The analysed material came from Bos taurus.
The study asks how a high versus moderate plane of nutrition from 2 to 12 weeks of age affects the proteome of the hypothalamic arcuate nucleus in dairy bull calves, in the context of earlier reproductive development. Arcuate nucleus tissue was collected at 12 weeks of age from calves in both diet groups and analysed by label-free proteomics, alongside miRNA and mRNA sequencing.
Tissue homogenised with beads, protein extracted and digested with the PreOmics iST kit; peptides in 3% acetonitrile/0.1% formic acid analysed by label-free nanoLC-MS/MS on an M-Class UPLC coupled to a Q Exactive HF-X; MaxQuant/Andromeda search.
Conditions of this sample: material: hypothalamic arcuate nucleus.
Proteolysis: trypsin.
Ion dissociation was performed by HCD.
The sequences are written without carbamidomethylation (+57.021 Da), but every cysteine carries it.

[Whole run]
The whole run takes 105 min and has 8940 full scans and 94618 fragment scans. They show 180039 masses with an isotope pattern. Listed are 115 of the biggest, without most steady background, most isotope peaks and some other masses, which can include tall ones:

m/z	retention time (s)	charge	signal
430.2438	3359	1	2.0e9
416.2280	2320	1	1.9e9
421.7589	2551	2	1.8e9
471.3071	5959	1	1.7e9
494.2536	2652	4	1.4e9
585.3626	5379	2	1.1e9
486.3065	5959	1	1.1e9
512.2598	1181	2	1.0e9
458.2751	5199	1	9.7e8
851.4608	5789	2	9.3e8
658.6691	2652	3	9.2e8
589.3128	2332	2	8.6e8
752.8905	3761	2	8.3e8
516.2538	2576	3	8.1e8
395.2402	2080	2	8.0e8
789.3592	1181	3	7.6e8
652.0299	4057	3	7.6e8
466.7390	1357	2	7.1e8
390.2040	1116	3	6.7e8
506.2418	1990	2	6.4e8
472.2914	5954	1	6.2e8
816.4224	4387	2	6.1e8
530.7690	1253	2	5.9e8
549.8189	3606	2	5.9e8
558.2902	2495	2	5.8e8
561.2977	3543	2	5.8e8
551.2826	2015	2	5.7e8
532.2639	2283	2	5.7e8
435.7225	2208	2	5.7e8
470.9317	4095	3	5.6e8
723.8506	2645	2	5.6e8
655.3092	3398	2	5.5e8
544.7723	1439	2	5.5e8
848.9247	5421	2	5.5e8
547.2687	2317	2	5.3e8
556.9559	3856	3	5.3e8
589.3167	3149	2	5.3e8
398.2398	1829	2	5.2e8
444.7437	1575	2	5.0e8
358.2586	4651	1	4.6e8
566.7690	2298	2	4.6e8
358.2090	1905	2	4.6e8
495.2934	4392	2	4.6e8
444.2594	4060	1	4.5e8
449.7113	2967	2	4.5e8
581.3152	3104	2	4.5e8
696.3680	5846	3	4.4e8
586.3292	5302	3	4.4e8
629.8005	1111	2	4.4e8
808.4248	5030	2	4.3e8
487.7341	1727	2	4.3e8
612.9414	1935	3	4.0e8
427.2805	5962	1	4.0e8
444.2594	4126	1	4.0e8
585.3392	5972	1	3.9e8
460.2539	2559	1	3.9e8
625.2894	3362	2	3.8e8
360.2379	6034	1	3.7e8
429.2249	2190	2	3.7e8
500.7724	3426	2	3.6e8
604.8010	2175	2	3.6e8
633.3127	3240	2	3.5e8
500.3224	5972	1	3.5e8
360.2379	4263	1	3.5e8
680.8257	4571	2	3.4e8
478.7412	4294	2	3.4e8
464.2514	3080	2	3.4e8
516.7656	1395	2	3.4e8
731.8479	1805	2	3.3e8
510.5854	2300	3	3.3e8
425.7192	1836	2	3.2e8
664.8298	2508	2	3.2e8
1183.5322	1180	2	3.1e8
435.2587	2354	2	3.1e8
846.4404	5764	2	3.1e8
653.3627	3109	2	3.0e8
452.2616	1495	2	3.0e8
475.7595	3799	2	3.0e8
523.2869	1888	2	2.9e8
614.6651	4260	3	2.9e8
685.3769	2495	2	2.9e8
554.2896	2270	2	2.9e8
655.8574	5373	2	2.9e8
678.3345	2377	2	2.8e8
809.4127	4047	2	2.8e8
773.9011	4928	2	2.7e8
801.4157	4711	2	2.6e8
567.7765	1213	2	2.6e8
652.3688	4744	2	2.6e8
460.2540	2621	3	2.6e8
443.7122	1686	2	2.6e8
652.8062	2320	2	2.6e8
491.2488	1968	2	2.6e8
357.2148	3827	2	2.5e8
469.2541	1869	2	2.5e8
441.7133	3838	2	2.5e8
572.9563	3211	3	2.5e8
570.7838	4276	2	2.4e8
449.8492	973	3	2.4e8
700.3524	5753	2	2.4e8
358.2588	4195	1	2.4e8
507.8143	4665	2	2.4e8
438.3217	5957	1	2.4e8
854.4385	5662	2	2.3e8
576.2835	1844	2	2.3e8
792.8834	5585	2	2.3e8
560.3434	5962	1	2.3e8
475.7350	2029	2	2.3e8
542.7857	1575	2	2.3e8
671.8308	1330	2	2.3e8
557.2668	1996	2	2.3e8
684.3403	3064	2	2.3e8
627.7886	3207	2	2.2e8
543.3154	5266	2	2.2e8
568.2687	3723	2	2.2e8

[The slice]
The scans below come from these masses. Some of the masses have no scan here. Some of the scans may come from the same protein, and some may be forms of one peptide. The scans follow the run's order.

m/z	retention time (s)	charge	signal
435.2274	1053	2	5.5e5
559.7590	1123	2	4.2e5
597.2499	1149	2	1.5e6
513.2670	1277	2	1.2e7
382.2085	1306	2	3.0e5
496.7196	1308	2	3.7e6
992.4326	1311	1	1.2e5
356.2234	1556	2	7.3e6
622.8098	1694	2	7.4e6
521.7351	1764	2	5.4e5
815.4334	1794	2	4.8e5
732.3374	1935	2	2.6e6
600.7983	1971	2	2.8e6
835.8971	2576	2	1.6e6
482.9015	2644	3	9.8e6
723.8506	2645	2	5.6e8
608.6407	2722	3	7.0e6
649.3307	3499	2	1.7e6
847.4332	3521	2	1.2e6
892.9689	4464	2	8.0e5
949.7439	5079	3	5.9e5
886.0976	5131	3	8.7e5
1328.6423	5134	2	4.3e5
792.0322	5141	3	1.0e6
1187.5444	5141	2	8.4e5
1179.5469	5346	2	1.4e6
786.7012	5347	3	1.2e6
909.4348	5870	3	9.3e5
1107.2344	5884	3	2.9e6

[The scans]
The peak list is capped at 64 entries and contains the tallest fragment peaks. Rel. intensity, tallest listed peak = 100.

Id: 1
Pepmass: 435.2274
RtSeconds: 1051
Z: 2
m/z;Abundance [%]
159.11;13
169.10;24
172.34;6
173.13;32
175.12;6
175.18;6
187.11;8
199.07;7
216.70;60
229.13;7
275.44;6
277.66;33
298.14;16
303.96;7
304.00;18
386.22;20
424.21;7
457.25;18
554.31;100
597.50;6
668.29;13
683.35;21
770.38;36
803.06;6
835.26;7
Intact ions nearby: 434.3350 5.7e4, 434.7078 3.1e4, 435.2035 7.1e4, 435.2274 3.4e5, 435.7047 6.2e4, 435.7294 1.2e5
Fragment matches: 175.12 (y_1) | 386.22 (y_4) | 457.25 (y_5) | 229.13 (y_5²⁺) | 554.31 (y_6) | 277.66 (y_6²⁺) | 683.35 (y_7) | 770.38 (y_8) | 187.11 (b_2) | 169.10 (b_2-H2O) | 298.14 (b_3-H2O) | 159.11 (a_2)
Peptide call: VSEPAGGPR
P(correct): 99%
Could also be: none
Protein: Ataxin 2 like (ATXN2L, E1BJ59)

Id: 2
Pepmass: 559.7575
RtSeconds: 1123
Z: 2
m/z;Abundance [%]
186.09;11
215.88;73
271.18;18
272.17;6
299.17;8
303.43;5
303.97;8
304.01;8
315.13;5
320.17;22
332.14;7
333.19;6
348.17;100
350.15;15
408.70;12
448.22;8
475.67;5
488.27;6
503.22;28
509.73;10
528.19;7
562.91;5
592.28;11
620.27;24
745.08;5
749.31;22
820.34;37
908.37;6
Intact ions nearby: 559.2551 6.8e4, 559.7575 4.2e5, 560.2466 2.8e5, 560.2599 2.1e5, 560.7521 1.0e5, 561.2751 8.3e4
Fragment matches: 333.19 (y_3) | 448.22 (y_4) | 620.27 (y_6) | 749.31 (y_7) | 820.34 (y_8) | 186.09 (b_3) | 299.17 (b_4) | 271.18 (a_4)
Peptide call: AGGLAEGDDASR
P(correct): 99%
Could also be: none
Protein: Pleckstrin and Sec7 domain containing 2 (PSD2, G3MZN6)

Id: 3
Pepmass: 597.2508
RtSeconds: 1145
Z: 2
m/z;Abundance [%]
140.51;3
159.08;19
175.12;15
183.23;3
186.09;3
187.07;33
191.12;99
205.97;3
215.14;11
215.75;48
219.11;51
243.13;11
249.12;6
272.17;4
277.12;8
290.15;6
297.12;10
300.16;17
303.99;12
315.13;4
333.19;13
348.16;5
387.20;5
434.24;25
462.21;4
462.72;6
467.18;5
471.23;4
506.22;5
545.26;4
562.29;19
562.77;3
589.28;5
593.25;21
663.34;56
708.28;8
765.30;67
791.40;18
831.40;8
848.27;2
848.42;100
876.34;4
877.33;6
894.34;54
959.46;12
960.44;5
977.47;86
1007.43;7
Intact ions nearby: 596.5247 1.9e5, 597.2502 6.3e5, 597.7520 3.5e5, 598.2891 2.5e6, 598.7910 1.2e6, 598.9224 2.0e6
Fragment matches: 175.12 (y_1) | 290.15 (y_2) | 506.22 (y_4) | 593.25 (y_5) | 708.28 (y_6) | 765.30 (y_7) | 894.34 (y_8) | 1007.43 (y_9) | 187.07 (b_2) | 300.16 (b_3) | 876.34 (y_8-H2O) | 159.08 (a_2)
Peptide call: DALEGDSSEDR
P(correct): 99%
Could also be: none
Protein: Brevican core protein (BCAN, Q28062)

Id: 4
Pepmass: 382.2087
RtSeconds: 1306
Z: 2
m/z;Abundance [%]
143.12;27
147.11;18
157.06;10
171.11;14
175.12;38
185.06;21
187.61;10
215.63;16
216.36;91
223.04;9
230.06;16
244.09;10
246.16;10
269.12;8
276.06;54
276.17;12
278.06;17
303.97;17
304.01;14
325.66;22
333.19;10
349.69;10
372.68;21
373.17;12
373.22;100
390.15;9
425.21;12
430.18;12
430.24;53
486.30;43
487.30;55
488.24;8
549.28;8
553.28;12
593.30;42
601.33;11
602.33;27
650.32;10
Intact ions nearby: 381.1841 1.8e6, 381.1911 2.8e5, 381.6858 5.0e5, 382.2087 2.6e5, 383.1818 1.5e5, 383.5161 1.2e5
Fragment matches: 175.12 (y_1) | 246.16 (y_2) | 333.19 (y_3) | 430.24 (y_4) | 215.63 (y_4²⁺) | 593.30 (y_5) | 171.11 (b_2) | 143.12 (a_2)
Peptide call: AVYPSAR
P(correct): 98%
Could also be: none
Protein: AP2-associated protein kinase 1 (AAK1, H2XJE8)

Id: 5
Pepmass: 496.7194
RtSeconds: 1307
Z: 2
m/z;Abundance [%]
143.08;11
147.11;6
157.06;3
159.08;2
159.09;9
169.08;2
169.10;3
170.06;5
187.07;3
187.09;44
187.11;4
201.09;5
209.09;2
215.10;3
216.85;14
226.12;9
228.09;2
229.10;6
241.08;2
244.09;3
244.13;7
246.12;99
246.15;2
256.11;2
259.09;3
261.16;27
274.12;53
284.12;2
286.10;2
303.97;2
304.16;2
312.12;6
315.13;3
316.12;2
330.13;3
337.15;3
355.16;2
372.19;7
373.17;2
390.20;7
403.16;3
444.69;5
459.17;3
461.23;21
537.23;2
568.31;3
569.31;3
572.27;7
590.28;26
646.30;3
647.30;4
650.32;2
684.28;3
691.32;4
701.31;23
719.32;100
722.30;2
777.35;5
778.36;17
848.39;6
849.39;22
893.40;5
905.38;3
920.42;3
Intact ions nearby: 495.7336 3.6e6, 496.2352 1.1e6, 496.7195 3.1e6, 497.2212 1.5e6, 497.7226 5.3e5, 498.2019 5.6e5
Fragment matches: 147.11 (y_1) | 261.16 (y_2) | 390.20 (y_3) | 461.23 (y_4) | 590.28 (y_5) | 719.32 (y_6) | 274.12 (b_2) | 403.16 (b_3) | 244.13 (y_2-NH3) | 372.19 (y_3-H2O) | 373.17 (y_3-NH3) | 572.27 (y_5-H2O) | 701.31 (y_6-H2O) | 444.69 (y_7-NH3²⁺) | 256.11 (b_2-H2O) | 246.12 (a_2) | 201.09 (EA internal) | 241.08 (EE-H2O internal) | 244.09 (EN internal) | 259.09 (EE internal) | 312.12 (EEA-H2O internal) | 315.13 (AEN internal) | 330.13 (EEA internal) | 459.17 (EEAE internal) | 159.09 (immonium W)
Peptide call: SWEEAENK
P(correct): 99%
Could also be: none
Protein: Brevican core protein (BCAN, Q28062)

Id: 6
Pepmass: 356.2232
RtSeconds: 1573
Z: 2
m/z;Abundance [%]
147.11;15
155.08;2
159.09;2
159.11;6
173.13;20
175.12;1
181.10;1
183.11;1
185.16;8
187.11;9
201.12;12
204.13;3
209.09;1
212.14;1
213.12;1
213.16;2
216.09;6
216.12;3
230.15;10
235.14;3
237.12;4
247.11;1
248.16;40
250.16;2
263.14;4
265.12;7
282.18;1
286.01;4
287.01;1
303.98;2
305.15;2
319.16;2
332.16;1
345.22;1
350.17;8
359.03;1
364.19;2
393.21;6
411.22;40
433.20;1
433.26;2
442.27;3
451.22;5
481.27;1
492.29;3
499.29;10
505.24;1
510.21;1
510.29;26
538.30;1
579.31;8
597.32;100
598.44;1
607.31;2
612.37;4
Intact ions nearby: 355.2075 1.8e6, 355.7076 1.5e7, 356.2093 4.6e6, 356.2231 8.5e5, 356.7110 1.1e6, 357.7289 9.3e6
Fragment matches: 147.11 (y_1) | 248.16 (y_2) | 345.22 (y_3) | 442.27 (y_4) | 499.29 (y_5) | 612.37 (y_6) | 213.16 (b_2) | 230.15 (y_2-H2O) | 213.12 (y_4-NH3²⁺) | 481.27 (y_5-H2O) | 185.16 (a_2)
Peptide call: VLGPPTK
P(correct): 99%
Could also be: none
Protein: Brevican core protein (BCAN, Q28062)

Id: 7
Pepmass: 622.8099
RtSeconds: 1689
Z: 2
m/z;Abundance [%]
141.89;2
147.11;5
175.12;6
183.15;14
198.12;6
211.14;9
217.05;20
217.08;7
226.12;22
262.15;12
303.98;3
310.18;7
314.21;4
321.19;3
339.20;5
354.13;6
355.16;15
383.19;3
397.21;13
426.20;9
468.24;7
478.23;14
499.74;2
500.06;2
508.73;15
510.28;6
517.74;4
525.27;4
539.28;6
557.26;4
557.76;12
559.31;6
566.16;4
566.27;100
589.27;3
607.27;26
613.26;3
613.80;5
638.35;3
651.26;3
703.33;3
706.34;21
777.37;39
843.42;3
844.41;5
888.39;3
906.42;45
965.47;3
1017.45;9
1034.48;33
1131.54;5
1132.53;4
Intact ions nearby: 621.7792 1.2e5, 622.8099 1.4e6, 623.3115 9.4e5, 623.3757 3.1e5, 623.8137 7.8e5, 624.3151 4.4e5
Fragment matches: 175.12 (y_1) | 262.15 (y_2) | 478.23 (y_4) | 607.27 (y_5) | 706.34 (y_6) | 777.37 (y_7) | 906.42 (y_8) | 1034.48 (y_9) | 517.74 (y_9²⁺) | 566.27 (y_10²⁺) | 211.14 (b_2) | 339.20 (b_3) | 468.24 (b_4) | 539.28 (b_5) | 638.35 (b_6) | 1017.45 (y_9-NH3) | 508.73 (y_9-H2O²⁺) | 557.26 (y_10-H2O²⁺) | 557.76 (y_10-NH3²⁺) | 321.19 (b_3-H2O) | 183.15 (a_2) | 198.12 (PQ-CO internal) | 226.12 (PQ internal) | 355.16 (PQE internal) | 426.20 (PQEA internal) | 525.27 (PQEAV internal)
Peptide call: LPQEAVESESR
P(correct): 99%
Could also be: none
Protein: Brevican core protein (BCAN, Q28062)

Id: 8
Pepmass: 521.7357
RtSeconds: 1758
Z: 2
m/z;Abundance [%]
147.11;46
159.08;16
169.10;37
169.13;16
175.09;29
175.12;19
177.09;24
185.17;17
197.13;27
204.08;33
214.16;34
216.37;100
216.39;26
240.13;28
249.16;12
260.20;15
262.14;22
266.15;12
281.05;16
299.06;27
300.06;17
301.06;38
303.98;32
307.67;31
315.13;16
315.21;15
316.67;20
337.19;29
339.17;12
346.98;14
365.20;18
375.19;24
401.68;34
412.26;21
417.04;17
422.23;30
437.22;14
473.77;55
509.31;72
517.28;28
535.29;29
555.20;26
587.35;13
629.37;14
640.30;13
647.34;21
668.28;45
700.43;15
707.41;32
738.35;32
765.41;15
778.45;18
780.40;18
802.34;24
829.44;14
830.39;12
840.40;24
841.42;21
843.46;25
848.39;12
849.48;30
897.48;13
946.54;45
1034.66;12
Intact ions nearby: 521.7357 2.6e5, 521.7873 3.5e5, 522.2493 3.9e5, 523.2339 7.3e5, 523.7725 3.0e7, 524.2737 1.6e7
Fragment matches: 177.09 (y_2) | 375.19 (y_4) | 555.20 (b_5) | 668.28 (b_6) | 159.08 (y_2-H2O) | 848.39 (b_8-H2O) | 204.08 (a_2)
Peptide call: CAADHLPTTG
P(correct): 90%
Could also be: none
Protein: Formylglycine-generating enzyme (SUMF1, Q0P5L5)

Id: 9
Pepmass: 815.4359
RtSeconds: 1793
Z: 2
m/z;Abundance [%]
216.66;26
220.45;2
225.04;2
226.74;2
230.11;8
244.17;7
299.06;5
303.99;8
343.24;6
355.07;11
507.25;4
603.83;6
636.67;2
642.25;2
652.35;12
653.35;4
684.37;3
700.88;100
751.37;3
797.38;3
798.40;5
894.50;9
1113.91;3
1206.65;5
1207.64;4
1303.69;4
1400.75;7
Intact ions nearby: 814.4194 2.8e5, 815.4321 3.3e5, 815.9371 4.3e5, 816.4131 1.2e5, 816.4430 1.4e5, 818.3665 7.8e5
Fragment matches: 244.17 (y_2) | 684.37 (y_6) | 894.50 (y_8) | 1206.65 (y_11) | 603.83 (y_11²⁺) | 1303.69 (y_12) | 652.35 (y_12²⁺) | 1400.75 (y_13) | 700.88 (y_13²⁺) | 230.11 (b_2) | 507.25 (PPPSQ internal)
Peptide call: TQPPPSQPLPQSQPK
P(correct): 90%
Could also be: none
Protein: AP2-associated protein kinase 1 (AAK1, H2XJE8)

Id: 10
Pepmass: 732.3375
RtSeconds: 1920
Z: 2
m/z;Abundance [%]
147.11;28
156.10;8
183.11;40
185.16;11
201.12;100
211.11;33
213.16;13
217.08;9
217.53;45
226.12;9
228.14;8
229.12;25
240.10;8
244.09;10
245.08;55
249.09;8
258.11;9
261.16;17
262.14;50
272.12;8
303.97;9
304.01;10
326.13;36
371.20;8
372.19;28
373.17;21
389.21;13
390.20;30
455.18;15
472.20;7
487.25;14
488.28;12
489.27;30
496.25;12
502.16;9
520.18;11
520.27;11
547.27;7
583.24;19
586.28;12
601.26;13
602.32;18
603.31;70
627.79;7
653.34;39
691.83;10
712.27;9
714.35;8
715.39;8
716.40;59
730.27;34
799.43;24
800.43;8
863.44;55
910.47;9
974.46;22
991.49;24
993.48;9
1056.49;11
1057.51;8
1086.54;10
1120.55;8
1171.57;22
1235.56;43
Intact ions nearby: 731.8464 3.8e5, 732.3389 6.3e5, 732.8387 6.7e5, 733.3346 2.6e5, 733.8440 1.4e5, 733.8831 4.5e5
Fragment matches: 147.11 (y_1) | 262.14 (y_2) | 390.20 (y_3) | 489.27 (y_4) | 603.31 (y_5) | 716.40 (y_6) | 863.44 (y_7) | 991.49 (y_8) | 496.25 (y_8²⁺) | 1120.55 (y_9) | 1235.56 (y_10) | 229.12 (b_2) | 601.26 (b_5) | 372.19 (y_3-H2O) | 373.17 (y_3-NH3) | 586.28 (y_5-NH3) | 799.43 (y_7-CH4SO) | 974.46 (y_8-NH3) | 1171.57 (y_10-CH4SO) | 211.11 (b_2-H2O) | 326.13 (b_3-H2O) | 455.18 (b_4-H2O) | 583.24 (b_5-H2O) | 730.27 (b_6-H2O) | 1056.49 (b_9-H2O) | 201.12 (a_2) | 217.08 (DE-CO internal) | 228.14 (LN internal) | 240.10 (EQ-H2O internal) | 244.09 (QN[Deamidated] internal) | 245.08 (DE internal) | 258.11 (EQ internal) | 472.20 (VDEQ internal) | 520.18 (DEQM[Oxidation] internal)
Peptide call: EVDEQM[Oxidation]LNVQN[Deamidated]K
P(correct): 85%
Could also be: EVDEQM[Oxidation]LNVQ[Deamidated]NK (confidence 10%)
The fragments leave the site open.
Protein: Tubulin beta-4B chain (TUBB4B, Q3MHM5) (or a close relative)

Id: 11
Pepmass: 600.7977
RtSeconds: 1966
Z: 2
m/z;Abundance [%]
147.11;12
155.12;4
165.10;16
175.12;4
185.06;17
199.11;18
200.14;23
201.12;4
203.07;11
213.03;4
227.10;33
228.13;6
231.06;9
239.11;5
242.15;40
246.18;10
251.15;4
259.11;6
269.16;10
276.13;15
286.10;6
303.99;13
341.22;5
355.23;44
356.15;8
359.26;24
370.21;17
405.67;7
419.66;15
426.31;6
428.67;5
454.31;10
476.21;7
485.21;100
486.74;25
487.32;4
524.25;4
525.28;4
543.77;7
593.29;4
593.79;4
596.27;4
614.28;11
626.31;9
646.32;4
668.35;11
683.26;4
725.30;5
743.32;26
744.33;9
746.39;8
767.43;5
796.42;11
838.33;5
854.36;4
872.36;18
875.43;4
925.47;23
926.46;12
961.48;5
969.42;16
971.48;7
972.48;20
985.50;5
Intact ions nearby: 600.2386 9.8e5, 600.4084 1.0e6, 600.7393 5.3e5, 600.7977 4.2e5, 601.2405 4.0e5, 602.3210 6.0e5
Fragment matches: 147.11 (y_1) | 525.28 (y_4) | 626.31 (y_5) | 796.42 (y_7) | 925.47 (y_8) | 276.13 (b_2) | 476.21 (b_4) | 259.11 (b_2-NH3)
Peptide call: FQEAVTSYQK
P(correct): 90%
Could also be: none
Protein: Small glutamine-rich tetratricopeptide repeat-containing protein beta (SGTB, E1BN39)
Probably co-isolated: DDPEEEDTHL/2 at m/z 600.24, with 231.06 (b_2) | 269.16 (y_2) | 370.21 (y_3) | 614.28 (y_5) | 743.32 (y_6) | 872.36 (y_7) | 969.42 (y_8)

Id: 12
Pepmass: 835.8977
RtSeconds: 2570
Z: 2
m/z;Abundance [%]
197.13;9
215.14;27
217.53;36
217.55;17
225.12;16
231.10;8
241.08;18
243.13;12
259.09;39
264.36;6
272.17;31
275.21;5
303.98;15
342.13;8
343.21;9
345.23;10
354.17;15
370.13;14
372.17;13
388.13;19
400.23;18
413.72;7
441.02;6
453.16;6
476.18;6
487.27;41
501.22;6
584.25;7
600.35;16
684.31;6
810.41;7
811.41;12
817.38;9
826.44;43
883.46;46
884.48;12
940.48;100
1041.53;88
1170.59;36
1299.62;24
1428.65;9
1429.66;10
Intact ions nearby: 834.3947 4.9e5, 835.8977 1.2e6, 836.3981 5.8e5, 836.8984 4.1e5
Fragment matches: 272.17 (y_2) | 343.21 (y_3) | 400.23 (y_4) | 487.27 (y_5) | 600.35 (y_6) | 826.44 (y_8) | 413.72 (y_8²⁺) | 883.46 (y_9) | 940.48 (y_10) | 1041.53 (y_11) | 1170.59 (y_12) | 1299.62 (y_13) | 1428.65 (y_14) | 243.13 (b_2) | 372.17 (b_3) | 501.22 (b_4) | 225.12 (b_2-H2O) | 354.17 (b_3-H2O) | 215.14 (a_2) | 231.10 (ET internal) | 241.08 (EE-H2O internal) | 259.09 (EE internal) | 370.13 (EEE-H2O internal) | 388.13 (EEE internal)
Peptide call: EIEEETGGPELSGAPR
P(correct): 99%
Could also be: none
Protein: Brevican core protein (BCAN, Q28062)

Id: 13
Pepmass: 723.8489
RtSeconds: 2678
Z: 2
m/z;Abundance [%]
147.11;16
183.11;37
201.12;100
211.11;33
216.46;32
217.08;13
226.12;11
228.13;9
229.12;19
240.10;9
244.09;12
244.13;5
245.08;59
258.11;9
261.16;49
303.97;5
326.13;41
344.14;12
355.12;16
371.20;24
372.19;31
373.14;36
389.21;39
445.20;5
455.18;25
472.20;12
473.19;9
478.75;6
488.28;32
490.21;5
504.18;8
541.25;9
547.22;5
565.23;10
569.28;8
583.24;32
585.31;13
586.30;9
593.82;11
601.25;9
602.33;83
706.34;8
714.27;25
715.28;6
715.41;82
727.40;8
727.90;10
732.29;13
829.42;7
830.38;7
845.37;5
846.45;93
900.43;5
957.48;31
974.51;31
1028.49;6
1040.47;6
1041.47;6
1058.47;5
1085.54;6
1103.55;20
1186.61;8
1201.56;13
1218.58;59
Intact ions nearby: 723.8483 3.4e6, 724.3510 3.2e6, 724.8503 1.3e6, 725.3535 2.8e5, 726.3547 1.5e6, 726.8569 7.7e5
Against scan 10, this peptide measures about 16.98 Da lighter. Shared peaks include scan 10's b_2, b_5 and y_1. Moved by the same mass: scan 10's y_7 to 846.45, y_8 to 974.51, y_9 to 1103.55, y_10 to 1218.58.
Fragment matches: 147.11 (y_1) | 261.16 (y_2) | 389.21 (y_3) | 488.28 (y_4) | 602.33 (y_5) | 715.41 (y_6) | 846.45 (y_7) | 974.51 (y_8) | 1103.55 (y_9) | 1218.58 (y_10) | 229.12 (b_2) | 344.14 (b_3) | 473.19 (b_4) | 601.25 (b_5) | 732.29 (b_6) | 845.37 (b_7) | 244.13 (y_2-NH3) | 371.20 (y_3-H2O) | 372.19 (y_3-NH3) | 829.42 (y_7-NH3) | 957.48 (y_8-NH3) | 1085.54 (y_9-H2O) | 211.11 (b_2-H2O) | 326.13 (b_3-H2O) | 455.18 (b_4-H2O) | 583.24 (b_5-H2O) | 714.27 (b_6-H2O) | 1040.47 (b_9-H2O) | 201.12 (a_2) | 445.20 (a_4) | 217.08 (DE-CO internal) | 228.13 (LN internal) | 240.10 (EQ-H2O internal) | 245.08 (DE internal) | 258.11 (EQ internal) | 355.12 (DEQ-H2O internal) | 373.14 (DEQ internal) | 472.20 (VDEQ internal) | 504.18 (DEQM internal) | 1041.47 (b_9-H2O isotope)
Peptide call: EVDEQMLNVQNK
P(correct): 99%
Could also be: none
Protein: Tubulin beta-4B chain (TUBB4B, Q3MHM5) (or a close relative)

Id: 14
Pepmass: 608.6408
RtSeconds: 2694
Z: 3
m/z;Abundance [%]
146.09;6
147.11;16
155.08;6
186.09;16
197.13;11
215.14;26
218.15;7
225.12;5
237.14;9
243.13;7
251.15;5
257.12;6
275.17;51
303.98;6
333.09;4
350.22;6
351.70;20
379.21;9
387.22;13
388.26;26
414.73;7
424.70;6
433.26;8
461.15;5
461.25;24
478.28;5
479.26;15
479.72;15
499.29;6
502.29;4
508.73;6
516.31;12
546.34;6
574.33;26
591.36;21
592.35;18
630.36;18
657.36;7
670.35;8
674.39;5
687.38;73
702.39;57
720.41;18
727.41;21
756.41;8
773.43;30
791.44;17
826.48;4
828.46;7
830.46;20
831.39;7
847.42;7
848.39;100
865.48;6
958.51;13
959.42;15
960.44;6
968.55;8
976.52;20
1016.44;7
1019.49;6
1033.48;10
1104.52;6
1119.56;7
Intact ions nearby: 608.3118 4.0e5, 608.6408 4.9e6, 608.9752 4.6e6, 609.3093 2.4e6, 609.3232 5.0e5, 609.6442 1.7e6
Fragment matches: 147.11 (y_1) | 218.15 (y_2) | 275.17 (y_3) | 388.26 (y_4) | 516.31 (y_5) | 848.39 (y_8) | 424.70 (y_8²⁺) | 1033.48 (y_10) | 1104.52 (y_11) | 243.13 (b_2) | 479.26 (b_4) | 592.35 (b_5) | 720.41 (b_6) | 791.44 (b_7) | 976.52 (b_9) | 499.29 (y_5-NH3) | 959.42 (y_9-NH3) | 1016.44 (y_10-NH3) | 508.73 (y_10-NH3²⁺) | 225.12 (b_2-H2O) | 461.25 (b_4-H2O) | 574.33 (b_5-H2O) | 702.39 (b_6-H2O) | 351.70 (b_6-H2O²⁺) | 773.43 (b_7-H2O) | 387.22 (b_7-H2O²⁺) | 830.46 (b_8-H2O) | 958.51 (b_9-H2O) | 215.14 (a_2) | 186.09 (GQ internal) | 237.14 (VH internal) | 251.15 (HL internal) | 257.12 (QAG internal) | 333.09 (CGN[Deamidated] internal) | 350.22 (IVH internal) | 379.21 (HLQ internal) | 461.15 (QCGN[Deamidated] internal) | 478.28 (VHLQ internal)
Peptide call: EIVHLQAGQCGN[Deamidated]QIGAK
P(correct): 75%
Could also be: EIVHLQAGQ[Deamidated]CGNQIGAK (confidence 10%); EIVHIQAGQ[Deamidated]CGNQIGAK (confidence 10%)
Protein: Tubulin beta-4B chain (TUBB4B, Q3MHM5) (or a close relative)

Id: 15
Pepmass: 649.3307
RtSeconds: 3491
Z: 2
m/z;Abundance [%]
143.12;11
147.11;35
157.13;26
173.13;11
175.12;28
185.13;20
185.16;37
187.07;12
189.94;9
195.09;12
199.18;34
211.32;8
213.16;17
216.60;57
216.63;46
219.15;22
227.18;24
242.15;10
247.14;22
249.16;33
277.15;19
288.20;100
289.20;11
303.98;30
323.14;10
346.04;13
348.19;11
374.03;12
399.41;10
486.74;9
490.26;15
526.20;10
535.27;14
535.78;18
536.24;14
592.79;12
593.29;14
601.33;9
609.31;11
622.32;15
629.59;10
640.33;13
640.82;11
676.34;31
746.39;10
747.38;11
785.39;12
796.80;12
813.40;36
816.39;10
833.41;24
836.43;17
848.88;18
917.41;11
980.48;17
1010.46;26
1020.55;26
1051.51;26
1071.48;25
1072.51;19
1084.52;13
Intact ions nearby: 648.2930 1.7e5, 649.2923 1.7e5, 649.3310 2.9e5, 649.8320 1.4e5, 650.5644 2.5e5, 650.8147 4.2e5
Fragment matches: 175.12 (y_1) | 288.20 (y_2) | 490.26 (y_4) | 676.34 (y_5) | 813.40 (y_6) | 1071.48 (y_8) | 536.24 (y_8²⁺) | 592.79 (y_9²⁺) | 227.18 (b_2) | 622.32 (b_5) | 1010.46 (b_8) | 199.18 (a_2) | 640.33 (precursor-H2O²⁺) | 640.82 (precursor-NH3²⁺) | 526.20 (HWSD internal) | 593.29 (y_9²⁺ isotope)
Peptide call: LLEEHWSDLR
P(correct): 99%
Could also be: none
Protein: CD34 (CD34, Q9XS61)

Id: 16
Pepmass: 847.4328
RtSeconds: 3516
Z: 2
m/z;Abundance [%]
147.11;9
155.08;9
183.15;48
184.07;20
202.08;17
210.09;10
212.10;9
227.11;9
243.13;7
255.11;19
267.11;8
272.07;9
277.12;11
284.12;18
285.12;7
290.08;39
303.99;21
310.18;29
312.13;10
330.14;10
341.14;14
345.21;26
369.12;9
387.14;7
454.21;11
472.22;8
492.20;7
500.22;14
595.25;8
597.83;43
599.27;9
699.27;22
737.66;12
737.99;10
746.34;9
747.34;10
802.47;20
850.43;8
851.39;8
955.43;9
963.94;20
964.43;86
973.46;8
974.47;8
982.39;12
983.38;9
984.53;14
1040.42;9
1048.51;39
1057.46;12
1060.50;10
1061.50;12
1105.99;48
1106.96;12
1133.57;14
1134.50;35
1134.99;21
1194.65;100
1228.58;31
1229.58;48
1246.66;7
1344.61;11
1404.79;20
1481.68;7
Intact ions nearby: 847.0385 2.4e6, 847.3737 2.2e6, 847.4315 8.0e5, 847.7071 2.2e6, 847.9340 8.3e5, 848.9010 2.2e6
Fragment matches: 147.11 (y_1) | 345.21 (y_3) | 1194.65 (y_11) | 597.83 (y_11²⁺) | 1404.79 (y_13) | 290.08 (b_2) | 387.14 (b_3) | 500.22 (b_4) | 272.07 (b_2-H2O) | 369.12 (b_3-H2O) | 472.22 (a_4)
Peptide call: ECPIPNVQNSPIPTK
P(correct): 90%
Could also be: none
Protein: AP2-associated protein kinase 1 (AAK1, H2XJE8)
Probably co-isolated: GGSAGPGEPEYGHDPASGGIFSSDYK/3 at m/z 847.04, with 202.08 (b_3) | 310.18 (y_2) | 330.14 (b_5) | 599.27 (y_5) | 746.34 (y_6) | 973.46 (y_9) | 1060.50 (y_10)

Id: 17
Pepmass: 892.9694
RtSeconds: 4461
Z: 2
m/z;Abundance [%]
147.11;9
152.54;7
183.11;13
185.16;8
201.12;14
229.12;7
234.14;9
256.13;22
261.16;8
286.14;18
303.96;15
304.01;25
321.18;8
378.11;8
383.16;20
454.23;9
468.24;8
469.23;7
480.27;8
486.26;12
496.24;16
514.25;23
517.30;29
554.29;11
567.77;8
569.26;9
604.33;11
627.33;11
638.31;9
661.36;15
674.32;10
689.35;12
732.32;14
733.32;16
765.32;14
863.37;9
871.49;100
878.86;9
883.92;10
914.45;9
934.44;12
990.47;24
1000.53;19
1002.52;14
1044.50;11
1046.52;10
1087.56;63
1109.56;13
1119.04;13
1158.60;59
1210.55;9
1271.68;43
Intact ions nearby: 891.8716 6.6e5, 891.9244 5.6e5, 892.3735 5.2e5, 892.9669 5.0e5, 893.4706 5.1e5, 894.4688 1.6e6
Fragment matches: 147.11 (y_1) | 234.14 (y_2) | 321.18 (y_3) | 517.30 (y_5) | 604.33 (y_6) | 661.36 (y_7) | 871.49 (y_9) | 1000.53 (y_10) | 1087.56 (y_11) | 1158.60 (y_12) | 1271.68 (y_13) | 229.12 (b_2) | 514.25 (b_5) | 627.33 (b_6) | 914.45 (b_9) | 383.16 (b_4-H2O) | 496.24 (b_5-H2O) | 201.12 (a_2) | 486.26 (a_5) | 286.14 (DGL internal)
Peptide call: EVDGLLASEPLGSPVSSK
P(correct): 99%
Could also be: none
Protein: Ataxin 2 like (ATXN2L, E1BJ59)

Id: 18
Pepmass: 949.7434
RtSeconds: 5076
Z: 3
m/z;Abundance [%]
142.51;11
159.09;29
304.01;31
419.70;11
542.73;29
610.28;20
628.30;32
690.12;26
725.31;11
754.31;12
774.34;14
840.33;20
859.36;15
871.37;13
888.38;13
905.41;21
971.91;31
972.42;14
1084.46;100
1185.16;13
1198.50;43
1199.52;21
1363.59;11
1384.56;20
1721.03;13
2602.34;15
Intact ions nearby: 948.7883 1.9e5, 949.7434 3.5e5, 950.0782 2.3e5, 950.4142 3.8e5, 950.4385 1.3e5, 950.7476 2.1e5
Fragment matches: 610.28 (y_5) | 725.31 (y_6) | 840.33 (y_7) | 1084.46 (y_9) | 542.73 (y_9²⁺) | 1198.50 (y_10) | 1384.56 (y_11) | 971.91 (y_17²⁺) | 628.30 (b_6) | 905.41 (b_8) | 774.34 (b_7-NH3) | 888.38 (b_8-NH3) | 159.09 (immonium W)
Peptide call: ASQQNVYNPSEGSTWNPFDDDNFSK
P(correct): 90%
Could also be: none
Protein: AP2-associated protein kinase 1 (AAK1, H2XJE8)

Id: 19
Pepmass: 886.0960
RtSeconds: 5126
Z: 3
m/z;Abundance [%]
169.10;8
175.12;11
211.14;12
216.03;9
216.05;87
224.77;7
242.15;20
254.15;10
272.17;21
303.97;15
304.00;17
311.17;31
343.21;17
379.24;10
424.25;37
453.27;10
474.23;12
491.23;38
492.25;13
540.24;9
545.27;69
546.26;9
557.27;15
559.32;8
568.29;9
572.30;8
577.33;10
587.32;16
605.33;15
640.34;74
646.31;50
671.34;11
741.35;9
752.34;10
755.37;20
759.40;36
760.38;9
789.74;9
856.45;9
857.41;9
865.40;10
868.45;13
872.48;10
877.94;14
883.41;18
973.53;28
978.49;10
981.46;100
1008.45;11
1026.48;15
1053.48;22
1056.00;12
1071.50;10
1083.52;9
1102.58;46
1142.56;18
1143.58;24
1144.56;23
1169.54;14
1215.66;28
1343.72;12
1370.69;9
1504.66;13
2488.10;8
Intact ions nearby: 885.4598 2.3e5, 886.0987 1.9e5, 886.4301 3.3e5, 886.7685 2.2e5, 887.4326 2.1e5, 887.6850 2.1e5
Fragment matches: 175.12 (y_1) | 272.17 (y_2) | 343.21 (y_3) | 640.34 (y_6) | 755.37 (y_7) | 981.46 (y_9) | 491.23 (y_9²⁺) | 1169.54 (y_11) | 1026.48 (y_21²⁺) | 242.15 (b_3) | 492.25 (b_5) | 605.33 (b_6) | 474.23 (b_5-H2O) | 587.32 (b_6-H2O) | 453.27 (PIIE internal) | 568.29 (PIIED internal)
Peptide call: GAIYSIPIIEDGGGGSSTPEDPAEAPR
P(correct): 90%
Could also be: none
Protein: Brevican core protein (BCAN, Q28062)
Probably co-isolated: SLNNQIETLLTPEGSR/2 at m/z 886.46, with 545.27 (y_5) | 557.27 (b_5) | 646.31 (y_6) | 759.40 (y_7) | 872.48 (y_8) | 973.53 (y_9) | 1102.58 (y_10) | 1215.66 (y_11) | 1343.72 (y_12)

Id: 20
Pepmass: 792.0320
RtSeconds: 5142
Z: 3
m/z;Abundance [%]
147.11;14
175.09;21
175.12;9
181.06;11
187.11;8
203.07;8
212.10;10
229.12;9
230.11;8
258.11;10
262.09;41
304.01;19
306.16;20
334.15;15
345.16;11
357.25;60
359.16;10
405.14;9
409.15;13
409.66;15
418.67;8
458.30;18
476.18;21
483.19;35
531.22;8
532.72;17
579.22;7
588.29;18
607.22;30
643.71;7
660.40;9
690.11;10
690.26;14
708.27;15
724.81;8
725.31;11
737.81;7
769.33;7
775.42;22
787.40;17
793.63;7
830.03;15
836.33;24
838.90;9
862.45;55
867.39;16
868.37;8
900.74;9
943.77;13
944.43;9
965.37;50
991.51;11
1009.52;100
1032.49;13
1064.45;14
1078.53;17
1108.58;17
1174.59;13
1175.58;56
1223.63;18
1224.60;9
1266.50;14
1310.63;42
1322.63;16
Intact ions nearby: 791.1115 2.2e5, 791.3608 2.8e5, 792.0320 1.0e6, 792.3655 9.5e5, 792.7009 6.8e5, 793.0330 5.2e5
Fragment matches: 147.11 (y_1) | 357.25 (y_3) | 458.30 (y_4) | 660.40 (y_6) | 775.42 (y_7) | 862.45 (y_8) | 1009.52 (y_9) | 1108.58 (y_10) | 1223.63 (y_11) | 1310.63 (y_12) | 405.14 (b_3) | 476.18 (b_4) | 607.22 (b_5) | 708.27 (b_6) | 836.33 (b_7) | 965.37 (b_8) | 1064.45 (b_9) | 1266.50 (b_11) | 991.51 (y_9-H2O) | 212.10 (b_2-CH4SO) | 690.26 (b_6-H2O) | 579.22 (a_5) | 187.11 (VS internal) | 203.07 (SD internal) | 229.12 (EV internal) | 230.11 (TQ internal) | 258.11 (QE internal) | 359.16 (TQE internal)
Peptide call: M[Oxidation]QEAMTQEVSDVFSDTTTPIK
P(correct): 99%
Could also be: none
Protein: Vinculin (VCL, A0ABI0NNT6)

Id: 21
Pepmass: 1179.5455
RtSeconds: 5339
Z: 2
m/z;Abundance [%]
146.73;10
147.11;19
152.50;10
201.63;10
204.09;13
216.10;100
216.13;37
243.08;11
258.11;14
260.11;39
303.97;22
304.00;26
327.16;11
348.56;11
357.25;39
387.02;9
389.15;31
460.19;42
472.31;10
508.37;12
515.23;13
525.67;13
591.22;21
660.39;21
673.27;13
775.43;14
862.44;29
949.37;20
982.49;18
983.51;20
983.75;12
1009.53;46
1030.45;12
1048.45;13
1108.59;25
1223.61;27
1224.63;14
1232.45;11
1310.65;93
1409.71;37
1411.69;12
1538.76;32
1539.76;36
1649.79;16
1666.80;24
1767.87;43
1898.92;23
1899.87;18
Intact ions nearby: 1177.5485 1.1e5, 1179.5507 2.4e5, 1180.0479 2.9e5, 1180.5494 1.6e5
Against scan 20, the neutral mass is about 16.00 Da lighter. Recurring here: scan 20's y_3, y_6, y_7, y_8, y_9, y_10, y_11 and y_12. Shifted by that mass: that scan's b_3 to 389.15, b_4 to 460.19, b_5 to 591.22, b_8 to 949.37, b_9 to 1048.45.
Fragment matches: 147.11 (y_1) | 357.25 (y_3) | 660.39 (y_6) | 775.43 (y_7) | 862.44 (y_8) | 1009.53 (y_9) | 1108.59 (y_10) | 1223.61 (y_11) | 1310.65 (y_12) | 1409.71 (y_13) | 1538.76 (y_14) | 1666.80 (y_15) | 1767.87 (y_16) | 1898.92 (y_17) | 260.11 (b_2) | 389.15 (b_3) | 460.19 (b_4) | 591.22 (b_5) | 949.37 (b_8) | 1048.45 (b_9) | 1649.79 (y_15-NH3) | 243.08 (b_2-NH3) | 1030.45 (b_9-H2O) | 258.11 (QE internal) | 1539.76 (y_14 isotope)
Peptide call: MQEAMTQEVSDVFSDTTTPIK
P(correct): 99%
Could also be: none
Protein: Vinculin (VCL, A0ABI0NNT6)

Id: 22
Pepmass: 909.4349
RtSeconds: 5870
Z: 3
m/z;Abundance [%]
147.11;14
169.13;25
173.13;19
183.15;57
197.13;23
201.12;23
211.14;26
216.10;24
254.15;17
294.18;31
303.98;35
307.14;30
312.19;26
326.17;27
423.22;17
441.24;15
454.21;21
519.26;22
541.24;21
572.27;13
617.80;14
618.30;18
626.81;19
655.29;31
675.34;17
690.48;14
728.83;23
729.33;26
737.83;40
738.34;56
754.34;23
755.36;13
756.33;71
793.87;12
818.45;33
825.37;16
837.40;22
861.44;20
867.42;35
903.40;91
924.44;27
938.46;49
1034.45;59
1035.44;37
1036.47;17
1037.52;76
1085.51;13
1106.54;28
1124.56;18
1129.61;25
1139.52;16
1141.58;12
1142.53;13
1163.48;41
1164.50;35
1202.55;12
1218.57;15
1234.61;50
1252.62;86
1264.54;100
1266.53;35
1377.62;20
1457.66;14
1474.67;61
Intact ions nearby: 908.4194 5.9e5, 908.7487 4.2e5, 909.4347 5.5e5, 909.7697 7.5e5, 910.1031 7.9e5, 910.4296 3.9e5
Fragment matches: 147.11 (y_1) | 307.14 (y_2) | 454.21 (y_3) | 541.24 (y_4) | 655.29 (y_5) | 756.33 (y_6) | 903.40 (y_7) | 1034.45 (y_8) | 1163.48 (y_9) | 1264.54 (y_10) | 1377.62 (y_11) | 1474.67 (y_12) | 737.83 (y_12²⁺) | 201.12 (b_2) | 754.34 (b_7) | 867.42 (b_8) | 938.46 (b_9) | 1037.52 (b_10) | 519.26 (b_10²⁺) | 1124.56 (b_11) | 1252.62 (b_12) | 626.81 (b_12²⁺) | 675.34 (b_13²⁺) | 1457.66 (y_12-NH3) | 728.83 (y_12-H2O²⁺) | 729.33 (y_12-NH3²⁺) | 254.15 (b_3-H2O) | 1106.54 (b_11-H2O) | 1234.61 (b_12-H2O) | 617.80 (b_12-H2O²⁺) | 618.30 (b_12-NH3²⁺) | 173.13 (a_2) | 183.15 (PL-CO internal) | 211.14 (PL internal) | 216.10 (SQ internal) | 294.18 (PLT-H2O internal) | 312.19 (PLT internal) | 441.24 (PLTE internal) | 572.27 (PLTEM internal) | 738.34 (y_12²⁺ isotope)
Peptide call: ISAEDTHLAVSQPLTEMFTNSFCK
P(correct): 99%
Could also be: none
Protein: Small glutamine-rich tetratricopeptide repeat-containing protein beta (SGTB, E1BN39)

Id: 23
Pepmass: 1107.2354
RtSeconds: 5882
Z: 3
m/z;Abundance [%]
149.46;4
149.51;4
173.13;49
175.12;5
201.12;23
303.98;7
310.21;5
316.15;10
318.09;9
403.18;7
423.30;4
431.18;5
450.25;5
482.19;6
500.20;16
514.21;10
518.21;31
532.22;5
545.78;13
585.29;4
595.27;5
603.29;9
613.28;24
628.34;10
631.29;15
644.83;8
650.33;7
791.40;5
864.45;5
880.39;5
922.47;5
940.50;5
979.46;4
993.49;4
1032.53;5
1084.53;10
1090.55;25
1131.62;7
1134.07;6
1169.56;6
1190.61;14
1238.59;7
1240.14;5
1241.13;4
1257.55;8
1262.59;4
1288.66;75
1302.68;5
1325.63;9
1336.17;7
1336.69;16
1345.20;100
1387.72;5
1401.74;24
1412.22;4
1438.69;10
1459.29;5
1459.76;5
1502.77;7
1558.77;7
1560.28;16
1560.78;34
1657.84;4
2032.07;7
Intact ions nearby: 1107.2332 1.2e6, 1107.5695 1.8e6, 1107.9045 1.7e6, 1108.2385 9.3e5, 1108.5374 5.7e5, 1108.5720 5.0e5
Fragment matches: 175.12 (y_1) | 450.25 (y_3) | 650.33 (y_5) | 864.45 (y_7) | 1090.55 (y_9) | 545.78 (y_9²⁺) | 1288.66 (y_11) | 644.83 (y_11²⁺) | 1387.72 (y_12) | 1558.77 (y_14) | 1657.84 (y_15) | 1084.53 (y_20²⁺) | 1134.07 (y_21²⁺) | 1190.61 (y_22²⁺) | 1240.14 (y_23²⁺) | 1345.20 (y_25²⁺) | 1401.74 (y_26²⁺) | 1502.77 (y_28²⁺) | 1560.28 (y_29²⁺) | 201.12 (b_2) | 316.15 (b_3) | 403.18 (b_4) | 518.21 (b_5) | 631.29 (b_6) | 940.50 (b_9) | 1336.69 (y_25-NH3²⁺) | 500.20 (b_5-H2O) | 613.28 (b_6-H2O) | 173.13 (a_2) | 603.29 (a_6) | 310.21 (PLV internal) | 318.09 (DSD internal) | 423.30 (IPLV internal) | 431.18 (DSDI internal) | 1560.78 (y_29²⁺ isotope)
Peptide call: TVDSDIPLVLVSGNHDVGNVPTPETIAEFQR
P(correct): 99%
Could also be: none
Protein: Serine/threonine-protein phosphatase CPPED1 (CPPED1, Q58DC0)
Probably co-isolated: DLYANTVLSGGTTMYPGIADR/2 at m/z 1108.04, with 628.34 (y_6) | 791.40 (y_7) | 1238.59 (y_12) | 1438.69 (y_14)

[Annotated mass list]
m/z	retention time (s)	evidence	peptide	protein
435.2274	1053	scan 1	VSEPAGGPR	ATXN2L
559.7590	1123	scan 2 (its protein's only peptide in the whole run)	AGGLAEGDDASR	PSD2 (rests on one peptide)
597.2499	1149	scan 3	DALEGDSSEDR	BCAN
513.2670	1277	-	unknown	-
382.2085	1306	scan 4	AVYPSAR	AAK1
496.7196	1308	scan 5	SWEEAENK	BCAN
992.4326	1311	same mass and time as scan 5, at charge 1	SWEEAENK	BCAN
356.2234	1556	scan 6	VLGPPTK	BCAN
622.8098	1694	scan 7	LPQEAVESESR	BCAN
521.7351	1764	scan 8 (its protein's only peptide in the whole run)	CAADHLPTTG	SUMF1 (rests on one peptide)
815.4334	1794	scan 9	TQPPPSQPLPQSQPK	AAK1
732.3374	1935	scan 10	EVDEQM[Oxidation]LNVQN[Deamidated]K (site uncertain)	TUBB4B (or a close relative)
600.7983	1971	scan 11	FQEAVTSYQK	SGTB
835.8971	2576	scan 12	EIEEETGGPELSGAPR	BCAN
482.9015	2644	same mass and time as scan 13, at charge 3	EVDEQMLNVQNK	TUBB4B (or a close relative)
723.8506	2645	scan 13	EVDEQMLNVQNK	TUBB4B (or a close relative)
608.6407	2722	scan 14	EIVHLQAGQCGN[Deamidated]QIGAK (site uncertain)	TUBB4B (or a close relative)
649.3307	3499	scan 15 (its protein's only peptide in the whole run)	LLEEHWSDLR	CD34 (rests on one peptide)
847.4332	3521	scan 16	ECPIPNVQNSPIPTK	AAK1
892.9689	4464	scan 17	EVDGLLASEPLGSPVSSK	ATXN2L
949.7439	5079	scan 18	ASQQNVYNPSEGSTWNPFDDDNFSK	AAK1
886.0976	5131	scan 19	GAIYSIPIIEDGGGGSSTPEDPAEAPR	BCAN
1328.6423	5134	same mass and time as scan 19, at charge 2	GAIYSIPIIEDGGGGSSTPEDPAEAPR	BCAN
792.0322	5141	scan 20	M[Oxidation]QEAMTQEVSDVFSDTTTPIK	VCL
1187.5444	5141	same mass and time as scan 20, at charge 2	M[Oxidation]QEAMTQEVSDVFSDTTTPIK	VCL
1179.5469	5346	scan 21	MQEAMTQEVSDVFSDTTTPIK	VCL
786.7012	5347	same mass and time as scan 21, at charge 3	MQEAMTQEVSDVFSDTTTPIK	VCL
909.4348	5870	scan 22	ISAEDTHLAVSQPLTEMFTNSFCK	SGTB
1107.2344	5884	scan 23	TVDSDIPLVLVSGNHDVGNVPTPETIAEFQR	CPPED1

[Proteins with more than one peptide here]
- Scans 1 and 17: 2 peptides of Ataxin 2 like (ATXN2L, E1BJ59). These scans cover residues 168-176 and 583-600 of its 1078 residues.
- Scans 3, 5, 6, 7, 12 and 19: 6 peptides of Brevican core protein (BCAN, Q28062). These scans cover residues 23-33, 392-429, 536-542, 565-580 and 709-716 of its 912 residues.
- Scans 4, 9, 16 and 18: 4 peptides of AP2-associated protein kinase 1 (AAK1, H2XJE8). These scans cover residues 319-333, 421-435, 677-701 and 1081-1087 of its 1226 residues.
- Scans 10, 13 and 14: 2 peptides of Tubulin beta-4B chain (TUBB4B, Q3MHM5). These scans cover residues 3-19 and 325-336 of its 445 residues. Each could also come from a close relative.
- Scans 11 and 22: 2 peptides of Small glutamine-rich tetratricopeptide repeat-containing protein beta (SGTB, E1BN39). These scans cover residues 45-68 and 169-178 of its 304 residues.